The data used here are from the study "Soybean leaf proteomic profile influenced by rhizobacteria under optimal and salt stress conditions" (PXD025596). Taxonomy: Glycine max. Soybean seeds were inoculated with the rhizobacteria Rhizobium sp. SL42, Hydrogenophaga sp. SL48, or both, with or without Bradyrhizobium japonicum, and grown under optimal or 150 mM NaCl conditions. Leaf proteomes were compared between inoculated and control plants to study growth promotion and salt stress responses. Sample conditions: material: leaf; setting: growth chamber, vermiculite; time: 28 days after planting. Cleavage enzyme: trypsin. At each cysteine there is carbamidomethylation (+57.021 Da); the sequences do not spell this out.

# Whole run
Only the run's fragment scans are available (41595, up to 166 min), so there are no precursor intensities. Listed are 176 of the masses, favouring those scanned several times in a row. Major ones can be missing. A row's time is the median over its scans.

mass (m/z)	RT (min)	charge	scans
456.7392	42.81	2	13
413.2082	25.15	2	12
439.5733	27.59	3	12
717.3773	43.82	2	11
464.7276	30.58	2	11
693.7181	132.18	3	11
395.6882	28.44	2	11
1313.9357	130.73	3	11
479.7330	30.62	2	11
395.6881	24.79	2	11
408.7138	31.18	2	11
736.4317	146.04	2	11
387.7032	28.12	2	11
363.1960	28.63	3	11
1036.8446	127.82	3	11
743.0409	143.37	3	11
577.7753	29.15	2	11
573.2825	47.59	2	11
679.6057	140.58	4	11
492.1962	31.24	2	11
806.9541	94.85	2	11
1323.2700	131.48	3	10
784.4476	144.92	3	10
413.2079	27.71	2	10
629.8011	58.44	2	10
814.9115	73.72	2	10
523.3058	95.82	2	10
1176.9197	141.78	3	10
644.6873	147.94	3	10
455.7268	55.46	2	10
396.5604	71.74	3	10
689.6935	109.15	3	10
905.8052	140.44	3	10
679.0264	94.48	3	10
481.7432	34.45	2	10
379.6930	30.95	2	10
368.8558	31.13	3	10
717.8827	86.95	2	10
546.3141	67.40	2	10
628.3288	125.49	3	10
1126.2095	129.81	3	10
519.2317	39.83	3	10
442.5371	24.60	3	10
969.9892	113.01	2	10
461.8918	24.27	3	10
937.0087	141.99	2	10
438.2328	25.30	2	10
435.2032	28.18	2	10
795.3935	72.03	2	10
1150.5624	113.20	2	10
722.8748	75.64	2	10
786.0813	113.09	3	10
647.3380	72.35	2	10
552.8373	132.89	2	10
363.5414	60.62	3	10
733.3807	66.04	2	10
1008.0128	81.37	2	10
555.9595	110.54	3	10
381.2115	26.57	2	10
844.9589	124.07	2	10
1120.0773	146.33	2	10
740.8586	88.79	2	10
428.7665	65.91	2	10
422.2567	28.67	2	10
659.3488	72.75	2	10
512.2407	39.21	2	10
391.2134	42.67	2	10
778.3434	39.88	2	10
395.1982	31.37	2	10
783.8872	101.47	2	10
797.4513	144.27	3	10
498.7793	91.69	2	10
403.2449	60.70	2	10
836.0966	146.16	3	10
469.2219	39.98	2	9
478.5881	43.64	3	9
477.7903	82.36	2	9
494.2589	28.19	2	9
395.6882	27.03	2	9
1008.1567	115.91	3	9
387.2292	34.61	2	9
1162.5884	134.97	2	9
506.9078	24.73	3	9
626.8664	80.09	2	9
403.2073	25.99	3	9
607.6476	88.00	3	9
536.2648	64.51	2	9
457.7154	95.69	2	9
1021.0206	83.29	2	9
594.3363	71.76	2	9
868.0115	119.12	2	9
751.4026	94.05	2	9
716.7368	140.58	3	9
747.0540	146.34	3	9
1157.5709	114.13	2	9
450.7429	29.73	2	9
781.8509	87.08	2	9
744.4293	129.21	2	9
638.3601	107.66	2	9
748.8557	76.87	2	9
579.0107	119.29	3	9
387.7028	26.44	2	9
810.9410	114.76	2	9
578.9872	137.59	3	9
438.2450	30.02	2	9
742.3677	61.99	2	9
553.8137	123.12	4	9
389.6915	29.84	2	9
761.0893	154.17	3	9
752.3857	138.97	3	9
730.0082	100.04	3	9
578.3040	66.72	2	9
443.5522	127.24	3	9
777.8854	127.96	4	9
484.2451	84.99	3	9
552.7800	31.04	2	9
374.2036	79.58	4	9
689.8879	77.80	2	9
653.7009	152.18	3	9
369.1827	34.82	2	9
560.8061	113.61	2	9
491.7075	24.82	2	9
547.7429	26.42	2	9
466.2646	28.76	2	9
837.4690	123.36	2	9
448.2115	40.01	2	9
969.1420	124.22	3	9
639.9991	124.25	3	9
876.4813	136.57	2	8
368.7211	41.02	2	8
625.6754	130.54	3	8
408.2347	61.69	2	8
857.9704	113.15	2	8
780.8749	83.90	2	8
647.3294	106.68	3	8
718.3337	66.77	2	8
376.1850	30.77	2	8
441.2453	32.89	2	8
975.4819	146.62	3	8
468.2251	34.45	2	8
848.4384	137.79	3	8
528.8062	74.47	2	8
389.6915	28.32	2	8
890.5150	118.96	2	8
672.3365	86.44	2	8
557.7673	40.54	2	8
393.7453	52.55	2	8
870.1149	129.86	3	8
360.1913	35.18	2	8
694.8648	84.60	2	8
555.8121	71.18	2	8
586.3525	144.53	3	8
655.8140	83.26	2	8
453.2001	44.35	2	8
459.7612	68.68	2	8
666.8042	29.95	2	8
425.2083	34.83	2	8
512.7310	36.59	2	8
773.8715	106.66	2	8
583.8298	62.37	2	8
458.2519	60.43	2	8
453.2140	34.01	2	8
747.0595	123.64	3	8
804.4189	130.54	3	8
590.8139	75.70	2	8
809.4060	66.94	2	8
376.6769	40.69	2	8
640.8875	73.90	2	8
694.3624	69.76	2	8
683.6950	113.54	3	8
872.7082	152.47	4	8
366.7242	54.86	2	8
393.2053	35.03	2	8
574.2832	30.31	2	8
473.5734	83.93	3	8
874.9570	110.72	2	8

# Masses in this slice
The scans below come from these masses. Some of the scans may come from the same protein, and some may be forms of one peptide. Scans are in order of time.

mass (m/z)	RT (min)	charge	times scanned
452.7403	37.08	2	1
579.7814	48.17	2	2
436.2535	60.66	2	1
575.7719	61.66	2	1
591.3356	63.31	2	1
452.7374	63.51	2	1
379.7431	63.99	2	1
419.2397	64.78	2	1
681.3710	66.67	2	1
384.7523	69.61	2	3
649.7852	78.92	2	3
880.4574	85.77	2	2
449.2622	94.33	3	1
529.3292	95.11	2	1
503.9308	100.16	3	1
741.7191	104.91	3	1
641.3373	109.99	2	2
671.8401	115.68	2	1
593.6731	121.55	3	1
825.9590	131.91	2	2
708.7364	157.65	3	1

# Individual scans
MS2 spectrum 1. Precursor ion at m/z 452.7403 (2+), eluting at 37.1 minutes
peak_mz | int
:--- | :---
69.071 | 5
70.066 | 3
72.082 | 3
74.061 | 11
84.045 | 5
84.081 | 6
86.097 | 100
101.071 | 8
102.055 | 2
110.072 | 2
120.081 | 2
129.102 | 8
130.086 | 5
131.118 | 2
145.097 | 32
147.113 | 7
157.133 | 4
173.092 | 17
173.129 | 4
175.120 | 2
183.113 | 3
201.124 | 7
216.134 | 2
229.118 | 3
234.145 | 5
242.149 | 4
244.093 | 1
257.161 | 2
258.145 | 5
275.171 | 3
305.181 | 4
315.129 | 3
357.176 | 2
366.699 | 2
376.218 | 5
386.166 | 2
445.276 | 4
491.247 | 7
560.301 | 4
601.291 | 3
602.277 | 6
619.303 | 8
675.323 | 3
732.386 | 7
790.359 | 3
Annotated peaks:
imm(L/I)	86.10
a(2)+	145.10
b(2)+	173.09
a(1)+	74.06
imm(Q)	101.07
y(6)+	619.30
y(1)-H2O+	129.10
y(5)+	491.25
y(1)+	147.11
y(7)+	732.39
y(6)-NH3+	602.28
imm(K-NH3)	84.08
y(4)+	376.22
imm(Q-NH3)	84.05
y(1)-NH3+	130.09
y(2)+	234.15
internal-IQ	242.15
y(3)+	305.18
y(6)-H2O+	601.29
internal-QDA	315.13
internal-QDAA	386.17
y(7)++	366.70
y(2)-H2O+	216.13
internal-IQD	357.18
internal-QD	244.09
Match: TAIQDAASK
Estimated confidence: 0.99

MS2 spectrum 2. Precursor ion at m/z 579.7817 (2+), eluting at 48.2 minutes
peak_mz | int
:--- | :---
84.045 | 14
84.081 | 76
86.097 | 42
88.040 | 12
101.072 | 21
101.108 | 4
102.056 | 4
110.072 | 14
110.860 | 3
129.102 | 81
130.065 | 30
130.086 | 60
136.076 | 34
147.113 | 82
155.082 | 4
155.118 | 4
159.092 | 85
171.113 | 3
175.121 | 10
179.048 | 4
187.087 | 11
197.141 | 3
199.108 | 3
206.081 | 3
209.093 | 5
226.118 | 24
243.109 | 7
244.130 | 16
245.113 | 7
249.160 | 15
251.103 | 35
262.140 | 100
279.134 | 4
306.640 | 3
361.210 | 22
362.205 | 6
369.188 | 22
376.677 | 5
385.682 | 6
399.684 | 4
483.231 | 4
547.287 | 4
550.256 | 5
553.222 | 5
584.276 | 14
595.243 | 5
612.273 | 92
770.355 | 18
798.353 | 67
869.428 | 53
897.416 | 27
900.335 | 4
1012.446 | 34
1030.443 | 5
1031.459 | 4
Annotated peaks:
y(2)+	262.14
y(1)+	147.11
y(1)-H2O+	129.10
imm(K-NH3)	84.08
b(7)+	798.35
y(1)-NH3+	130.09
a(8)+	869.43
b(9)+	1012.45
b(8)+	897.42
y(3)+	361.21
y(6)-H2O++	369.19
imm(Q)	101.07
a(7)+	770.36
y(2)-H2O+	244.13
imm(H)	110.07
imm(E-H2O)	84.05
imm(D)	88.04
y(2)-NH3+	245.11
y(9)+	1030.44
a(1)+	101.11
b(7)++	399.68
imm(E)	102.06
Match: KMGSEQHVDK
Estimated confidence: 0.90

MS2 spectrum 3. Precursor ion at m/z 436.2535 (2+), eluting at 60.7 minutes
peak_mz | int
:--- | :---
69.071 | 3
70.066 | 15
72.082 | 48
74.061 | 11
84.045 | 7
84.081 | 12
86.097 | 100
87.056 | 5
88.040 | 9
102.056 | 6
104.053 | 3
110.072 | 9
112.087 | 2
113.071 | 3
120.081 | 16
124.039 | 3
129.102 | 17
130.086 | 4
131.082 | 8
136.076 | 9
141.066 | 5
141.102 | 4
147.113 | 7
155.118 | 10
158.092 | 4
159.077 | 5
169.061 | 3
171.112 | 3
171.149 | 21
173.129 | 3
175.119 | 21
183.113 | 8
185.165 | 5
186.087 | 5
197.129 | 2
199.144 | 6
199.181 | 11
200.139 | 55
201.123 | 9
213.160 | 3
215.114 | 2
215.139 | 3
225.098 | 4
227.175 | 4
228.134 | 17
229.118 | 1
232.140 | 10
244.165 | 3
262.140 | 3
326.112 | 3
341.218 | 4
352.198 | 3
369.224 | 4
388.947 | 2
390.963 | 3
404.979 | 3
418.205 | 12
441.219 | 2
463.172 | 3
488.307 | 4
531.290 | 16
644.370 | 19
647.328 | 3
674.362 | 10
Annotated peaks:
imm(L/I)	86.10
a(2)+	200.14
y(1)+	175.12
y(6)+	644.37
b(2)+	228.13
y(5)+	531.29
y(4)+	418.21
internal-II-CO	199.18
y(2)+	232.14
imm(E-H2O)	84.05
imm(E)	102.06
a(1)+	87.06
y(1)-NH3+	158.09
internal-II	227.18
b(3)+	341.22
internal-LG	171.11
y(2)-NH3+	215.11
imm(R-NH3)	112.09
Match: NIILGEGR
Estimated confidence: 0.70
Competing matches: none of these (0.30)

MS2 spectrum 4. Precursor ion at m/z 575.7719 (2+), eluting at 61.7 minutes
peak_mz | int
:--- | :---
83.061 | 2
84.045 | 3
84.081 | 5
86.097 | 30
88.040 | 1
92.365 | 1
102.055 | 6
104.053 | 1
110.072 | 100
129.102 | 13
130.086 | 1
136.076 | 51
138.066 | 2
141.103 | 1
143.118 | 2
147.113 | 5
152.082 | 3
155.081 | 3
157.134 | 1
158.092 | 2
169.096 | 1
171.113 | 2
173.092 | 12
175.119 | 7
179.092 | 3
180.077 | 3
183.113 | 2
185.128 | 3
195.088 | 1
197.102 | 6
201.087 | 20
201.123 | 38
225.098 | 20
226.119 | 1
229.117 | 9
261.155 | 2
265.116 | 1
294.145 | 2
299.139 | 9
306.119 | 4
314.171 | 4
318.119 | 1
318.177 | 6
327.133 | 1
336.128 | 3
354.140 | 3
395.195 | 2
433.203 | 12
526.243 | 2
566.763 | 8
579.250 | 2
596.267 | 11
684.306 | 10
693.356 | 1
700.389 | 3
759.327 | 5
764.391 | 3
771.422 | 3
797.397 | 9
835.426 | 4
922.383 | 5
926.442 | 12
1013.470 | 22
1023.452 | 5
Annotated peaks:
imm(H)	110.07
imm(Y)	136.08
internal-LS	201.12
imm(L/I)	86.10
y(9)+	1013.47
b(2)+	225.10
y(8)+	926.44
y(6)+	684.31
y(7)+	797.40
p-H2O++	566.76
y(1)+	175.12
imm(E)	102.06
a(2)+	197.10
imm(E-H2O)	84.05
b(3)-H2O+	336.13
b(3)+	354.14
y(4)+	526.24
internal-LS-H2O	183.11
y(1)-NH3+	158.09
imm(M)	104.05
Match: HSELSAYMGR
Estimated confidence: 0.99
Further peaks fit a co-eluting peptide: AEIAAALNTM[Oxidation]K/2 at m/z 574.80, with y(1)+ 147.11, b(2)+ 201.09, y(2)+ 294.15, b(3)+ 314.17, y(3)+ 395.20, y(6)+ 693.36, y(7)+ 764.39

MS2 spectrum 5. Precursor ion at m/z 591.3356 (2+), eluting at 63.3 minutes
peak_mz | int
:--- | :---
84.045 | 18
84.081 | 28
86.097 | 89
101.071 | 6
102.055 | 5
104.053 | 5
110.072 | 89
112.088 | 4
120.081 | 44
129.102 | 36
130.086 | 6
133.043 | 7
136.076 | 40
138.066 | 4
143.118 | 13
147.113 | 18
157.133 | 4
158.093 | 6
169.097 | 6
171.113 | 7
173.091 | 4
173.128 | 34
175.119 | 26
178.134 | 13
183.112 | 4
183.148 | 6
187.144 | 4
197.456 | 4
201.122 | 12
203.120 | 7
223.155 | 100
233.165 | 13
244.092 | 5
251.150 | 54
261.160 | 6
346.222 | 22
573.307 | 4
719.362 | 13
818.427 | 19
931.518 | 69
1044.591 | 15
Annotated peaks:
a(2)+	223.16
imm(L/I)	86.10
imm(H)	110.07
y(9)+	931.52
b(2)+	251.15
internal-SI-CO	173.13
y(1)+	175.12
b(3)-H2O+	346.22
y(8)+	818.43
imm(E-H2O)	84.05
y(10)+	1044.59
internal-IG-CO	143.12
y(7)+	719.36
internal-SI	201.12
internal-IG	171.11
y(1)-NH3+	158.09
imm(E)	102.06
y(6)-NH3+	573.31
imm(R-NH3)	112.09
internal-SI-H2O	183.11
Match: HILVETGSIGR
Estimated confidence: 0.99

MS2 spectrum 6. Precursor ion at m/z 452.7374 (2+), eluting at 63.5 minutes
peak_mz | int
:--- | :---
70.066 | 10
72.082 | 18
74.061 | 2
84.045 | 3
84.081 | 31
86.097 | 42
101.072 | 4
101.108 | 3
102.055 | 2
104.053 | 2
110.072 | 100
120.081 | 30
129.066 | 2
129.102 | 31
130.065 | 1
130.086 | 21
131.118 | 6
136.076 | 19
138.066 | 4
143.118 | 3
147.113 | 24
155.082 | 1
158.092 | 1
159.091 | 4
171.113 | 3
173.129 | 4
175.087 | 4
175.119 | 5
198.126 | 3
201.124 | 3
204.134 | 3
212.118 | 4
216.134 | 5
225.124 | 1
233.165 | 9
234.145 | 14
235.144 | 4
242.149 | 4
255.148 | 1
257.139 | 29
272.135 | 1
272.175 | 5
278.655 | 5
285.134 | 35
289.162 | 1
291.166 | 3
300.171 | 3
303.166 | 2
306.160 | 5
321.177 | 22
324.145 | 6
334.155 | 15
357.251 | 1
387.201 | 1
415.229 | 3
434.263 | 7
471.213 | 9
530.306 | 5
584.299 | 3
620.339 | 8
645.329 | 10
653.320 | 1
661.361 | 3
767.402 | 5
Annotated peaks:
imm(H)	110.07
imm(L/I)	86.10
b(2)+	285.13
imm(K-NH3)	84.08
y(1)-H2O+	129.10
imm(F)	120.08
a(2)+	257.14
y(1)+	147.11
y(3)+	321.18
y(1)-NH3+	130.09
internal-FW	334.16
y(2)+	234.15
b(3)+	471.21
y(5)+	620.34
y(4)+	434.26
internal-WI-CO	272.18
y(6)+	767.40
internal-FW-CO	306.16
y(2)-H2O+	216.13
imm(W)	159.09
internal-IS-CO	173.13
internal-WI	300.17
imm(K)	101.11
b(4)+	584.30
internal-IS	201.12
y(3)-H2O+	303.17
internal-WIS	387.20
b(5)-H2O+	653.32
Match: HFWISSK
Estimated confidence: 0.99

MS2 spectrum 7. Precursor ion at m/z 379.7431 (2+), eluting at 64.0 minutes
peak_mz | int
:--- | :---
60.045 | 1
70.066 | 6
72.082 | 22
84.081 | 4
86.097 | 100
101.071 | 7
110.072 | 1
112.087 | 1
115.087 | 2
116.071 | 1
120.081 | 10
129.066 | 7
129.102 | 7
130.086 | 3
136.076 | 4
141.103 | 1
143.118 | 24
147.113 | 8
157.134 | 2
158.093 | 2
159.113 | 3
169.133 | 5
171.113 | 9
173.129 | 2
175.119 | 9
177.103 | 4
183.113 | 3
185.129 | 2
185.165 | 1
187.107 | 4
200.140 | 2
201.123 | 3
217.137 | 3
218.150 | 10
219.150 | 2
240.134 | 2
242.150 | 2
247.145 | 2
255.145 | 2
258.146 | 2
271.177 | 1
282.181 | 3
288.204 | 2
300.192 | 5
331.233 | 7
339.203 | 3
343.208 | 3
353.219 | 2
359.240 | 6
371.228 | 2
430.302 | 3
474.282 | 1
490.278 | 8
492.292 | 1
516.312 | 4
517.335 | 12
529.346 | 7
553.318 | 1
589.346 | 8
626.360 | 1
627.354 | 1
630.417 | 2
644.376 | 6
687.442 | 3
Annotated peaks:
imm(L/I)	86.10
internal-GL-CO	143.12
imm(V)	72.08
y(5)+	517.34
y(2)+	218.15
internal-GL	171.11
y(1)+	147.11
y(3)+	331.23
b(2)+	129.07
y(1)-H2O+	129.10
a(2)+	101.07
internal-LSV	300.19
imm(K-NH3)	84.08
internal-SV	187.11
y(1)-NH3+	130.09
internal-LSV-H2O	282.18
y(7)+	687.44
internal-SV-CO	159.11
y(4)+	430.30
y(2)-NH3+	201.12
internal-GLS-H2O	240.13
internal-LA	185.13
y(2)-H2O+	200.14
p-NH3++	371.23
b(3)+	242.15
internal-LA-CO	157.13
internal-GLS	258.15
y(6)+	630.42
imm(S)	60.05
Match: AGLSVLAK
Estimated confidence: 0.99

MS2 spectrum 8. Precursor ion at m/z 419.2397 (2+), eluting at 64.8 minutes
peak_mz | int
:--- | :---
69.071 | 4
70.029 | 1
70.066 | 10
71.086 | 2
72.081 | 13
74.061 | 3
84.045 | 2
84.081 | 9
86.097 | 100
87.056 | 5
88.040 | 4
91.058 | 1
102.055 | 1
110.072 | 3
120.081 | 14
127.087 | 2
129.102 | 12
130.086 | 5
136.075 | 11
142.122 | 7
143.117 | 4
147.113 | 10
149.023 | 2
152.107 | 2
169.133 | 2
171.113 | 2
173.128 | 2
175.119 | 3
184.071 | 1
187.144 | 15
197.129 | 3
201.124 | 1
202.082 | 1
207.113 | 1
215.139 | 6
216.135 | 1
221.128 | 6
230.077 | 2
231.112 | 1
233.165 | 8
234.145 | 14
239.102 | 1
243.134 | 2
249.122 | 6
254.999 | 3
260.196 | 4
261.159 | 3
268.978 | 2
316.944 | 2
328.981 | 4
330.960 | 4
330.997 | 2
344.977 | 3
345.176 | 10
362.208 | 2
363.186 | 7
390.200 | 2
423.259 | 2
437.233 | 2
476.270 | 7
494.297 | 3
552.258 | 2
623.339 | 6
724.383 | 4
Annotated peaks:
imm(L/I)	86.10
a(2)+	187.14
imm(F)	120.08
y(2)+	234.15
y(1)-H2O+	129.10
y(1)+	147.11
y(3)-H2O+	345.18
imm(K-NH3)	84.08
internal-FI-CO	233.17
y(3)+	363.19
y(4)+	476.27
y(5)+	623.34
b(2)+	215.14
internal-TF	249.12
internal-TF-CO	221.13
y(1)-NH3+	130.09
y(6)+	724.38
internal-FI	261.16
imm(T)	74.06
b(2)-H2O+	197.13
b(3)+	362.21
imm(E-H2O)	84.05
internal-IE	243.13
internal-FIE	390.20
y(2)-H2O+	216.14
imm(E)	102.06
internal-TF-H2O	231.11
Match: ITFIESK
Estimated confidence: 0.99

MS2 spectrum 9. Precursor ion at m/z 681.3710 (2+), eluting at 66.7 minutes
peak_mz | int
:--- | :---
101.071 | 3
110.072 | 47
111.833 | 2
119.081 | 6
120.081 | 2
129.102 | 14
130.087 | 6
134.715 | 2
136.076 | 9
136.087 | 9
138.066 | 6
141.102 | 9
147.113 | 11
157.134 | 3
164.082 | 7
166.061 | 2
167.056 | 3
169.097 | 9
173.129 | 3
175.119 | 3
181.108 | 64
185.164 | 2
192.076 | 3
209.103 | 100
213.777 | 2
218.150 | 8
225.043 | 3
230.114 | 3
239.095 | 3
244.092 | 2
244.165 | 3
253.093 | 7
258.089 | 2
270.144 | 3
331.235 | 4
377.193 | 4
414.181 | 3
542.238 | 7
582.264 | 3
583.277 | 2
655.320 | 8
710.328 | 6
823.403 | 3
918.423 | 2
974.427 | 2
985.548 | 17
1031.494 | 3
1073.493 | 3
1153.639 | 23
Annotated peaks:
b(2)+	209.10
a(2)+	181.11
imm(H)	110.07
y(11)+	1153.64
y(9)+	985.55
y(1)-H2O+	129.10
y(1)+	147.11
internal-AP-CO	141.10
internal-AP	169.10
internal-PCGVQI	655.32
y(2)+	218.15
internal-PCGVQ	542.24
y(1)-NH3+	130.09
b(4)+	377.19
y(3)+	331.24
imm(Q)	101.07
internal-PCGV	414.18
b(9)+	918.42
internal-PC	258.09
Match: HAPAPCGVQILAK
Estimated confidence: 0.99

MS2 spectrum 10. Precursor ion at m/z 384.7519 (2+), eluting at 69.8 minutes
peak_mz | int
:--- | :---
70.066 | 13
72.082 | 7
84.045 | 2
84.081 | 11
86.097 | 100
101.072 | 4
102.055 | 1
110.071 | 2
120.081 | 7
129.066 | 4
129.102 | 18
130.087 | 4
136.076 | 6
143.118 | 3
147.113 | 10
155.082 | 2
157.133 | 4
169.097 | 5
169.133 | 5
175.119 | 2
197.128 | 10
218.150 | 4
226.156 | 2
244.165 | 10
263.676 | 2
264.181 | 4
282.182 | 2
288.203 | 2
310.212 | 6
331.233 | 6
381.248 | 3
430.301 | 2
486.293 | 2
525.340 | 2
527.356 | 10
Annotated peaks:
imm(L/I)	86.10
y(1)-H2O+	129.10
imm(P)	70.07
imm(K-NH3)	84.08
y(1)+	147.11
y(5)+	527.36
internal-PV	197.13
imm(V)	72.08
internal-LPV	310.21
y(3)+	331.23
internal-PV-CO	169.13
y(1)-NH3+	130.09
y(2)+	218.15
y(5)++	264.18
b(2)+	129.07
a(2)+	101.07
internal-PVLA	381.25
y(4)+	430.30
Match: AGLPVLAK
Estimated confidence: 0.95

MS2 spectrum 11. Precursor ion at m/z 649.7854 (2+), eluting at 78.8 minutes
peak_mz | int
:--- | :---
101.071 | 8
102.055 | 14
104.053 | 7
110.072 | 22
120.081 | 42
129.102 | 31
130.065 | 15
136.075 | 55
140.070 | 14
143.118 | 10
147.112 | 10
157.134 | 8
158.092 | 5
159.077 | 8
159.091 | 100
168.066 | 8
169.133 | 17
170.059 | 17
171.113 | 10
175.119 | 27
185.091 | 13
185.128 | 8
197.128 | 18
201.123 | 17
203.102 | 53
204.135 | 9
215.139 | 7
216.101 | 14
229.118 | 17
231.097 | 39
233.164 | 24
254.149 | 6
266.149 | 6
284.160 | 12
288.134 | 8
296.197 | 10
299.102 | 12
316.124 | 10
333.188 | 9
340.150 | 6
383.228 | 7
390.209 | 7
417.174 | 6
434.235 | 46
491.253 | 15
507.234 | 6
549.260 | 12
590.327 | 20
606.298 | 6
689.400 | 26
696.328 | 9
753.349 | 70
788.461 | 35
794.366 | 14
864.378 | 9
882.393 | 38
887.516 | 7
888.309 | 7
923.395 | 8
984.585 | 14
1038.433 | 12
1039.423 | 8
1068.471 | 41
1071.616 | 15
Annotated peaks:
imm(W)	159.09
y(7)+	753.35
a(2)+	203.10
y(4)+	434.24
imm(F)	120.08
y(9)+	1068.47
b(2)+	231.10
y(8)+	882.39
y(1)+	175.12
imm(E)	102.06
y(5)+	549.26
y(3)+	333.19
y(6)+	696.33
y(8)-H2O+	864.38
internal-TG	159.08
b(3)+	417.17
y(6)-NH3++	340.15
y(1)-NH3+	158.09
Match: TEWEGFDTGTR
Estimated confidence: 0.99
Further peaks fit a co-eluting peptide: VESPVVVVTGASR/2 at m/z 650.37, with b(2)+ 229.12, y(4)+ 390.21, y(5)+ 491.25, y(6)+ 590.33, y(8)+ 788.46, y(10)+ 984.59, y(11)+ 1071.62

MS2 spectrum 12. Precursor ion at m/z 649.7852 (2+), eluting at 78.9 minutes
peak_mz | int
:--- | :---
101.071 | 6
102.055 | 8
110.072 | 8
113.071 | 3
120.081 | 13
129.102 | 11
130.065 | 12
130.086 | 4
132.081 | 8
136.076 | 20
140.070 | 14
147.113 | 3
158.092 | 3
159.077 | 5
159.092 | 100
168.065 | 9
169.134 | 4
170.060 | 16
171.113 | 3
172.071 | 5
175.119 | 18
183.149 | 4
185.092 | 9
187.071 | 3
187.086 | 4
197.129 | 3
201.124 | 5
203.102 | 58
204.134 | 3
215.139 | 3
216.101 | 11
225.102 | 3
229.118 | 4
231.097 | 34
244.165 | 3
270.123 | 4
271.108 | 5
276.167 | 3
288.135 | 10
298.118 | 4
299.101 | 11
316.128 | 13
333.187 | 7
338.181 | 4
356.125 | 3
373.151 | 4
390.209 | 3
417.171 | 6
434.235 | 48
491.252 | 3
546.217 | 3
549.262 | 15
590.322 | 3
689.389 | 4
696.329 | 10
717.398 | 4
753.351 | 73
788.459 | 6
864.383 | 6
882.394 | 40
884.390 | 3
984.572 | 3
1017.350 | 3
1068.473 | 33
Same precursor as scan 11 and at about the same time. Shared peaks include scan 11's y(1)+, y(3)+, y(4)+, y(5)+, y(6)+, y(7)+, y(8)+ and y(9)+.
Annotated peaks:
imm(W)	159.09
y(7)+	753.35
a(2)+	203.10
y(4)+	434.24
y(8)+	882.39
b(2)+	231.10
y(9)+	1068.47
y(1)+	175.12
y(5)+	549.26
internal-EW	316.13
imm(F)	120.08
internal-EW-CO	288.14
y(6)+	696.33
imm(E)	102.06
y(3)+	333.19
y(8)-H2O+	864.38
internal-TG	159.08
internal-EW-H2O	298.12
internal-WEG	373.15
internal-EG	187.07
b(4)+	546.22
y(1)-NH3+	158.09
y(2)+	276.17
Match: TEWEGFDTGTR
Estimated confidence: 0.99
Further peaks fit a co-eluting peptide: VESPVVVVTGASR/2 at m/z 650.37, with b(2)+ 229.12, y(4)+ 390.21, y(6)+ 590.32, y(7)+ 689.39, y(8)+ 788.46

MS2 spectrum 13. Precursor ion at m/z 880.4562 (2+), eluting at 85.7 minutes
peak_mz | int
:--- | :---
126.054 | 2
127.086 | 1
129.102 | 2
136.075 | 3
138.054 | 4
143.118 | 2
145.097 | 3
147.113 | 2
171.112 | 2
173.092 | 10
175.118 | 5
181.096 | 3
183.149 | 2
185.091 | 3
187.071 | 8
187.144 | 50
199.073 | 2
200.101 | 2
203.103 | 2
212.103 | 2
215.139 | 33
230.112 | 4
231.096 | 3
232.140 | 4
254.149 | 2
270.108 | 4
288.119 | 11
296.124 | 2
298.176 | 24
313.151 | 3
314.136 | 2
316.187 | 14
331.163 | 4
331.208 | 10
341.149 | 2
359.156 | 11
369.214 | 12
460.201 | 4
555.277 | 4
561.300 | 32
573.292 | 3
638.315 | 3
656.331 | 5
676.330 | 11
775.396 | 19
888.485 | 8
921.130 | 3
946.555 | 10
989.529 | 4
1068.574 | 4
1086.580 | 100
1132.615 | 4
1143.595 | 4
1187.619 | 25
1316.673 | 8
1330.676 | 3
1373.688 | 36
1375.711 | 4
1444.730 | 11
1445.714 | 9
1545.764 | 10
Annotated peaks:
y(10)+	1086.58
a(2)+	187.14
y(13)+	1373.69
b(2)+	215.14
y(5)+	561.30
y(11)+	1187.62
b(3)-H2O+	298.18
y(7)+	775.40
b(3)+	316.19
b(4)-H2O+	369.21
internal-GET	288.12
y(6)+	676.33
y(14)+	1444.73
internal-TAGE	359.16
y(3)+	331.21
y(15)+	1545.76
internal-TA	173.09
internal-GE	187.07
y(8)+	888.49
y(12)+	1316.67
y(1)+	175.12
b(7)-H2O+	656.33
b(6)-H2O+	555.28
y(9)+	989.53
y(2)+	232.14
internal-GET-H2O	270.11
y(10)-H2O+	1068.57
internal-TAG	230.11
internal-TA-CO	145.10
b(6)+	573.29
internal-ET	231.10
internal-TAG-H2O	212.10
internal-ET-CO	203.10
Match: TLTAGETPTIVDTEVGR
Estimated confidence: 0.99

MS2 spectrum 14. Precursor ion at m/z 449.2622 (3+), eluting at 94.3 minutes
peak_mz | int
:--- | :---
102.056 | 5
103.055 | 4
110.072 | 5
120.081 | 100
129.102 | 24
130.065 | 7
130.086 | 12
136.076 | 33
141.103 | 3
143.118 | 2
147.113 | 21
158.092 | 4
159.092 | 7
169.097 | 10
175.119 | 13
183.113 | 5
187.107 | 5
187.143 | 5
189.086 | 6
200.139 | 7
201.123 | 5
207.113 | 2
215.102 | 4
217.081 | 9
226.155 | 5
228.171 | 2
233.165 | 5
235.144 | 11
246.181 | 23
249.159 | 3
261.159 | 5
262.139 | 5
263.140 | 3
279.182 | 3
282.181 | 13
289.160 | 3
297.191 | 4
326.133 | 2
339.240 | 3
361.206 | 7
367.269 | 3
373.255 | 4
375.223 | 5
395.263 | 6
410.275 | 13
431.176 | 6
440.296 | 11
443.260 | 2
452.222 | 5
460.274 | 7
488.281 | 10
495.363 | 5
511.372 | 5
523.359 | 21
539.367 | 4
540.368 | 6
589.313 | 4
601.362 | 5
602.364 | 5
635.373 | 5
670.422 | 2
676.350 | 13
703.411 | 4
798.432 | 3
Annotated peaks:
imm(F)	120.08
y(1)-H2O+	129.10
y(2)+	246.18
b(5)+	523.36
y(1)+	147.11
internal-PAL	282.18
y(6)+	676.35
b(4)+	410.28
y(1)-NH3+	130.09
internal-PA	169.10
internal-SE	217.08
y(4)+	460.27
y(3)+	361.21
internal-SEVD	431.18
internal-PALL	395.26
internal-SE-CO	189.09
b(2)+	226.16
imm(E)	102.06
internal-LF	261.16
internal-VD-CO	187.11
a(5)+	495.36
internal-LF-CO	233.17
y(5)+	589.31
internal-VD	215.10
b(3)+	297.19
b(3)-H2O+	279.18
internal-PA-CO	141.10
y(2)-H2O+	228.17
p-H2O+++	443.26
b(6)+	670.42
Match: KPALLFSEVDVK
Estimated confidence: 0.99
Further peaks fit a co-eluting peptide: RLLGVTTLDVVR/3 at m/z 447.95, with y(1)+ 175.12, y(3)+ 373.26, b(4)+ 440.30, y(4)+ 488.28, b(5)+ 539.37, y(5)+ 601.36

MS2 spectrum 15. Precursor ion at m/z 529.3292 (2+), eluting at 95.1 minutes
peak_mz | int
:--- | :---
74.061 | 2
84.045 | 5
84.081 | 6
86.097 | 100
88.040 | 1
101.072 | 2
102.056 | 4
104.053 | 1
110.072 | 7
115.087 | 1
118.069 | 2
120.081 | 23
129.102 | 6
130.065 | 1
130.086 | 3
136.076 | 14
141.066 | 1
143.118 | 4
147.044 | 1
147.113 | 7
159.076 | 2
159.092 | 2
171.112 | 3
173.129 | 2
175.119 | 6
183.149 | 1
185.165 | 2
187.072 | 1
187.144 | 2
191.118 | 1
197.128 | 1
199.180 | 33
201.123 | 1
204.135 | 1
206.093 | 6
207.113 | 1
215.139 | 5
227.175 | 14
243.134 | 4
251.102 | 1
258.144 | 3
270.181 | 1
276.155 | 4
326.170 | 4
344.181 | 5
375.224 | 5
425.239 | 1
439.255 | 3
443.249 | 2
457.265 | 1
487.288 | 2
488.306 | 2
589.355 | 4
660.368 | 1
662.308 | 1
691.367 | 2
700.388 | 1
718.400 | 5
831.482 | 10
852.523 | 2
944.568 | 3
Annotated peaks:
imm(L/I)	86.10
a(2)+	199.18
b(2)+	227.18
y(7)+	831.48
y(1)+	147.11
imm(K-NH3)	84.08
y(1)-H2O+	129.10
y(6)+	718.40
y(3)+	375.22
internal-LET	344.18
imm(E-H2O)	84.05
internal-TI	215.14
imm(E)	102.06
y(2)+	276.16
internal-LET-H2O	326.17
internal-LE	243.13
y(5)+	589.36
y(2)-H2O+	258.14
y(1)-NH3+	130.09
y(8)+	944.57
internal-TI-CO	187.14
imm(T)	74.06
internal-ETIV	443.25
y(4)+	488.31
internal-TI-H2O	197.13
internal-LLET	457.27
y(6)-H2O+	700.39
Match: ILLETIVEK
Estimated confidence: 0.99

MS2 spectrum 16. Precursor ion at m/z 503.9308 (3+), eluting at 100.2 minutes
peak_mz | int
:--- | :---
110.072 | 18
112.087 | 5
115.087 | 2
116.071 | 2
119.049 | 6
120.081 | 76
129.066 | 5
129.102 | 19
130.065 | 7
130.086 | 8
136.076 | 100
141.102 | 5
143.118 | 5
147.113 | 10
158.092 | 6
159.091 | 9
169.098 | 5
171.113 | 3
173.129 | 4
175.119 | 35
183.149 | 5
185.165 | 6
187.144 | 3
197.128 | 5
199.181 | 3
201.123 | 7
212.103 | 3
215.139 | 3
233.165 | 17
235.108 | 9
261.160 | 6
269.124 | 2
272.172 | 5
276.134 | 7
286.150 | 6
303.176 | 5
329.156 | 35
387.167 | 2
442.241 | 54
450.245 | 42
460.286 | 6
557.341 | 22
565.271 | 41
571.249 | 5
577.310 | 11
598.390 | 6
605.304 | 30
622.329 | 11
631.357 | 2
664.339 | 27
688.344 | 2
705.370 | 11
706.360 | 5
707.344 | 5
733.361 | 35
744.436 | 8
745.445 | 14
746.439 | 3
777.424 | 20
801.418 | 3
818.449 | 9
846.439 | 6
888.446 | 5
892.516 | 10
Annotated peaks:
imm(Y)	136.08
imm(F)	120.08
b(4)+	442.24
y(3)+	450.25
y(4)+	565.27
b(6)+	733.36
b(3)+	329.16
y(1)+	175.12
b(5)+	605.30
y(5)+	664.34
y(6)+	777.42
a(5)+	577.31
a(6)+	705.37
a(7)+	818.45
internal-FQ	276.13
b(7)+	846.44
y(1)-NH3+	158.09
y(2)-NH3+	286.15
y(2)+	303.18
imm(R-NH3)	112.09
Match: RGDLYQLVDFQR
Estimated confidence: 0.99

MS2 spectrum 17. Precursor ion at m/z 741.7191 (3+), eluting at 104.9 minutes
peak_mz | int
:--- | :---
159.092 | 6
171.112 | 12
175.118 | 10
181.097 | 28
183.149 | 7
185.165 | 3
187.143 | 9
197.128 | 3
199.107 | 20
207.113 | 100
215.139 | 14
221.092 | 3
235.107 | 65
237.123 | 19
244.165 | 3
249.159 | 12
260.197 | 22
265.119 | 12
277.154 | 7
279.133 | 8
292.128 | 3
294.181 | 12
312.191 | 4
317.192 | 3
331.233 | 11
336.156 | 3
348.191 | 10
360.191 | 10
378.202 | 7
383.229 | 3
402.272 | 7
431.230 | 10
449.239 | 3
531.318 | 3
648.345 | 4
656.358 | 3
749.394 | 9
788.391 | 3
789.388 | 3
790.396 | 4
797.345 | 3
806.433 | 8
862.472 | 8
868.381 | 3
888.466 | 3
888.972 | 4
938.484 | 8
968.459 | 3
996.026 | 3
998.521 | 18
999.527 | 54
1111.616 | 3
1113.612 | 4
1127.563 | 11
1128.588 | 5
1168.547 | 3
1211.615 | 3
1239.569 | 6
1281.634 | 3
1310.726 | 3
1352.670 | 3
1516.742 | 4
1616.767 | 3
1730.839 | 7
Annotated peaks:
a(2)+	207.11
b(2)+	235.11
y(2)+	260.20
internal-TY-CO	237.12
internal-LT	215.14
internal-TY	265.12
internal-YL-CO	249.16
y(3)+	331.23
y(10)+	1127.56
internal-YLT-H2O	360.19
b(3)+	348.19
b(4)-H2O+	431.23
internal-LT-CO	187.14
y(14)++	806.43
y(16)++	938.48
internal-YL	277.15
y(4)+	402.27
internal-YLT	378.20
imm(W)	159.09
b(4)+	449.24
y(5)+	531.32
internal-LT-H2O	197.13
Match: AYLTYLNTRPPSWEEAAIK
Estimated confidence: 0.99
Further peaks fit a co-eluting peptide: AVPTLPINLEDAAR/2 at m/z 740.41, with b(2)+ 171.11, y(1)+ 175.12, y(3)+ 317.19, y(7)+ 788.39, y(9)+ 998.52, y(10)+ 1111.62

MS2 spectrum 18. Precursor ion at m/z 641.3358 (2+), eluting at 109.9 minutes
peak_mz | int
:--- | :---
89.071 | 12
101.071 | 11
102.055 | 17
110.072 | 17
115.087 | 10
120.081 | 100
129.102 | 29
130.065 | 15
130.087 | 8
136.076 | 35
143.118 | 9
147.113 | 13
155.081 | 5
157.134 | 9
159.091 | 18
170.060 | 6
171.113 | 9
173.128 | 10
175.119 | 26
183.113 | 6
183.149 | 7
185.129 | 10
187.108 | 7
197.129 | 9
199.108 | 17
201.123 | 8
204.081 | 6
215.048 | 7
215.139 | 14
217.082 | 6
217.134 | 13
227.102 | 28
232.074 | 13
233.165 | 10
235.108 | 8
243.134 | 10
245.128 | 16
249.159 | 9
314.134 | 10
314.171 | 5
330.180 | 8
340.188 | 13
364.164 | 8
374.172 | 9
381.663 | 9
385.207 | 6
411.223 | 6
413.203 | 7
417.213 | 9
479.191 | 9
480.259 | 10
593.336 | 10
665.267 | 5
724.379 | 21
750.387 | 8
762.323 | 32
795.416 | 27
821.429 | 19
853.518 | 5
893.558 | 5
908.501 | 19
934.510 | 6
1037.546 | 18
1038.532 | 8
Annotated peaks:
imm(F)	120.08
imm(Y)	136.08
y(7)+	795.42
y(1)+	175.12
y(6)+	724.38
y(8)+	908.50
y(9)+	1037.55
imm(E)	102.06
b(2)+	245.13
internal-PEL	340.19
a(2)+	217.13
y(5)+	593.34
y(4)+	480.26
b(3)+	374.17
internal-PELA	411.22
internal-ELA	314.17
Match: FPELAMIYAAR
Estimated confidence: 0.99

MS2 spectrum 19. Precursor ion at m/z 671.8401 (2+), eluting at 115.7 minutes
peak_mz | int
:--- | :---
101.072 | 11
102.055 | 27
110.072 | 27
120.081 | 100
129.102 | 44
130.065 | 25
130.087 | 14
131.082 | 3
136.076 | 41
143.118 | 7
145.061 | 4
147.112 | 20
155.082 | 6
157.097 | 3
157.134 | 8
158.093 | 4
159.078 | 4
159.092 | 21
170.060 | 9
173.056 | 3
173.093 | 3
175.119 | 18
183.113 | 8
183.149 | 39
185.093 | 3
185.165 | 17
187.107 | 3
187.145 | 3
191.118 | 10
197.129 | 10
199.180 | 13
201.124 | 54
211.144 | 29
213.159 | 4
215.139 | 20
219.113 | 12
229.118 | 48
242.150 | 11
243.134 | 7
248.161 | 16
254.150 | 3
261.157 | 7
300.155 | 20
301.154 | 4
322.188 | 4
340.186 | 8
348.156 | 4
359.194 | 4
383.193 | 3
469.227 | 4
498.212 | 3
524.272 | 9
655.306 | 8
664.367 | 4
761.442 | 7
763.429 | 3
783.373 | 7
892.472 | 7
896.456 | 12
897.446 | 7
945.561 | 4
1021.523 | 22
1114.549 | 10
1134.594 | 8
Annotated peaks:
imm(F)	120.08
a(2)+	201.12
b(2)+	229.12
y(1)-H2O+	129.10
imm(E)	102.06
y(1)+	147.11
b(3)+	300.16
y(2)+	248.16
y(1)-NH3+	130.09
y(7)+	896.46
imm(Q)	101.07
y(9)+	1114.55
y(4)+	524.27
y(5)+	655.31
y(6)+	783.37
internal-EAF	348.16
y(3)-H2O+	359.19
Match: VEAFLQMFETK
Estimated confidence: 0.99

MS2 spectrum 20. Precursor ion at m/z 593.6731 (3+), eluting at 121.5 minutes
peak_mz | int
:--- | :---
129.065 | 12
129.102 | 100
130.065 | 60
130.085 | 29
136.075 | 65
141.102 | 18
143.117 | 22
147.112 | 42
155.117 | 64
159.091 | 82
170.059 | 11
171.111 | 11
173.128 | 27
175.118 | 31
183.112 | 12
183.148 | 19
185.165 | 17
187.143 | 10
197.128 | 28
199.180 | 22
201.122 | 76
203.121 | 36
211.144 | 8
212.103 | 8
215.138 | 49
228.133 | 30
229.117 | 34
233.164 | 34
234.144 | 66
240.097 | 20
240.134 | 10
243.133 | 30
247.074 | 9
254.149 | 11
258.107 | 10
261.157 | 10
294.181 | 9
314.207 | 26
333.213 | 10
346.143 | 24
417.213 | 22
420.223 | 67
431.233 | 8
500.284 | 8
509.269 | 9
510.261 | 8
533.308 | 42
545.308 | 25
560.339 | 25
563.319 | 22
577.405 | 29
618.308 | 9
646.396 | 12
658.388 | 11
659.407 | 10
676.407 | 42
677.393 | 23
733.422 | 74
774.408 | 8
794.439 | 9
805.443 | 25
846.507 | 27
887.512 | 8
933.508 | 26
Annotated peaks:
y(1)-H2O+	129.10
imm(W)	159.09
y(6)+	733.42
y(3)+	420.22
y(2)+	234.14
imm(Y)	136.08
y(4)+	533.31
y(1)+	147.11
b(6)+	676.41
y(1)-NH3+	130.09
y(7)+	846.51
internal-LSL	314.21
b(8)+	933.51
b(7)+	805.44
b(5)-H2O+	545.31
b(5)+	563.32
y(5)+	646.40
b(6)-H2O+	658.39
internal-SLLW	500.28
Match: KYGLTLEQLSLLWSK
Estimated confidence: 0.99

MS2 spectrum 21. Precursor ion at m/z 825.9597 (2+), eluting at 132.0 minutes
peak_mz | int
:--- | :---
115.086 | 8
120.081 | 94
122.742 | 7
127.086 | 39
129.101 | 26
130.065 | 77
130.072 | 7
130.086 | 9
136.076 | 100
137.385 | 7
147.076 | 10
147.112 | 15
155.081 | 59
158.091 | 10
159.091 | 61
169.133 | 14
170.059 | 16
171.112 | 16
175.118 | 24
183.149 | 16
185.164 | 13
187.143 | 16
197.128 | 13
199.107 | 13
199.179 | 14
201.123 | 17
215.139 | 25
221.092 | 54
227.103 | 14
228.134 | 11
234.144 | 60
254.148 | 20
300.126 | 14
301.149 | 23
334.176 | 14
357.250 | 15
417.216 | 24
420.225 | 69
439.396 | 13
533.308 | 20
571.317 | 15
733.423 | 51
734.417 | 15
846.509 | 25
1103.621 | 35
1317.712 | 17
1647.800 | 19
Relative to scan 20, this peptide measures about 128.09 Da lighter. Recurring here: that scan's y(1)+, y(2)+, y(3)+, y(4)+, y(6)+ and y(7)+.
Annotated peaks:
imm(Y)	136.08
y(3)+	420.23
imm(W)	159.09
y(2)+	234.14
b(2)+	221.09
y(6)+	733.42
y(1)-H2O+	129.10
internal-LT	215.14
y(7)+	846.51
b(4)-H2O+	417.22
y(4)+	533.31
internal-LS	201.12
internal-GL	171.11
internal-LT-CO	187.14
y(1)+	147.11
b(3)+	334.18
internal-LT-H2O	197.13
y(1)-NH3+	130.09
Match: YGLTLEQLSLLWSK
Estimated confidence: 0.99

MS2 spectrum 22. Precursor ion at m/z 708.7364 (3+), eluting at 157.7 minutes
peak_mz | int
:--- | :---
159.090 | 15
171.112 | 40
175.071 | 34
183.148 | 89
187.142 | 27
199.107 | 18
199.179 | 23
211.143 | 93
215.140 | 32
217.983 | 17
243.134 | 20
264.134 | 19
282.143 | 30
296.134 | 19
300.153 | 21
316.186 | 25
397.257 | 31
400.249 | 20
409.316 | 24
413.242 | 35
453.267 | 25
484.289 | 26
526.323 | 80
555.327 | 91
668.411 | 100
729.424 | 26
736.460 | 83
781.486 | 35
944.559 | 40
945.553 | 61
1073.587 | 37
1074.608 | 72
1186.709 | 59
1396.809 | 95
Annotated peaks:
y(6)+	668.41
y(5)+	555.33
internal-PTTIL	526.32
y(8)+	944.56
internal-PTTI	413.24
a(2)+	175.07
y(3)+	397.26
y(4)+	484.29
internal-PIIEYL	729.42
internal-TTI	316.19
internal-ASH	296.13
Match: DSPTTILPIIEYLIASHIK
Estimated confidence: 0.90

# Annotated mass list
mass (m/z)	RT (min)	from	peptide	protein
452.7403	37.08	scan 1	TAIQDAASK	CN hydrolase domain-containing protein (I1K8F4)
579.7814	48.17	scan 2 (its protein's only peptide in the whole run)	KMGSEQHVDK	RRM domain-containing protein (K7L295) (rests on one peptide)
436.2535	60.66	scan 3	NIILGEGR (uncertain)	Acyl-CoA dehydrogenase IBR3 (A0A0R0GAV8), if the peptide is right
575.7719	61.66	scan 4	HSELSAYMGR	allantoinase (I1M261)
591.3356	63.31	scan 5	HILVETGSIGR	polyribonucleotide nucleotidyltransferase (A0A0R0FKW9)
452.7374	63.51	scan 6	HFWISSK	allantoinase (I1M261)
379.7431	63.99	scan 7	AGLSVLAK	allantoinase (I1M261)
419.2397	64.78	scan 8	ITFIESK	CN hydrolase domain-containing protein (I1K8F4)
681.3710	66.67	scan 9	HAPAPCGVQILAK	allantoinase (I1M261)
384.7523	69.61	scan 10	AGLPVLAK	a variant or close relative of allantoinase (I1M261)
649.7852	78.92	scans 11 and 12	TEWEGFDTGTR	allantoinase (I1M261)
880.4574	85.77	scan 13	TLTAGETPTIVDTEVGR	CN hydrolase domain-containing protein (I1K8F4)
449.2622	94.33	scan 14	KPALLFSEVDVK	polyribonucleotide nucleotidyltransferase (A0A0R0FKW9)
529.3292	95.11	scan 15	ILLETIVEK	Insulin-degrading enzyme-like 1, peroxisomal (K7KEW2)
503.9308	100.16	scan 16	RGDLYQLVDFQR	CN hydrolase domain-containing protein (I1K8F4)
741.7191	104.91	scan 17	AYLTYLNTRPPSWEEAAIK	allantoinase (I1M261)
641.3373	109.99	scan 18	FPELAMIYAAR	CN hydrolase domain-containing protein (I1K8F4)
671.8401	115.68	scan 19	VEAFLQMFETK	Insulin-degrading enzyme-like 1, peroxisomal (K7KEW2)
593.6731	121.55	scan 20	KYGLTLEQLSLLWSK	allantoinase (I1M261)
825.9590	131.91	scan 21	YGLTLEQLSLLWSK	allantoinase (I1M261)
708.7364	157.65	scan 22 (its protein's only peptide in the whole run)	DSPTTILPIIEYLIASHIK	Carboxypeptidase (I1LXX8) (rests on one peptide)

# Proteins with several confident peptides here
- Scans 1, 8, 13, 16 and 18: 5 peptides of CN hydrolase domain-containing protein (LOC100817195, I1K8F4). These scans cover residues 95-103, 196-219, 230-240 and 337-348 of its 352 residues.
- Scans 4, 6, 7, 9, 10, 11, 12, 17, 20 and 21: 9 peptides of allantoinase (LOC100810258, I1M261) or of its close relatives.
- Scans 5 and 14: 2 peptides of polyribonucleotide nucleotidyltransferase (GLYMA_16G036100, A0A0R0FKW9). These scans cover residues 143-153 and 460-471 of its 1066 residues.
- Scans 15 and 19: 2 peptides of Insulin-degrading enzyme-like 1, peroxisomal (LOC100804856, K7KEW2). These scans cover residues 595-603 and 823-833 of its 964 residues.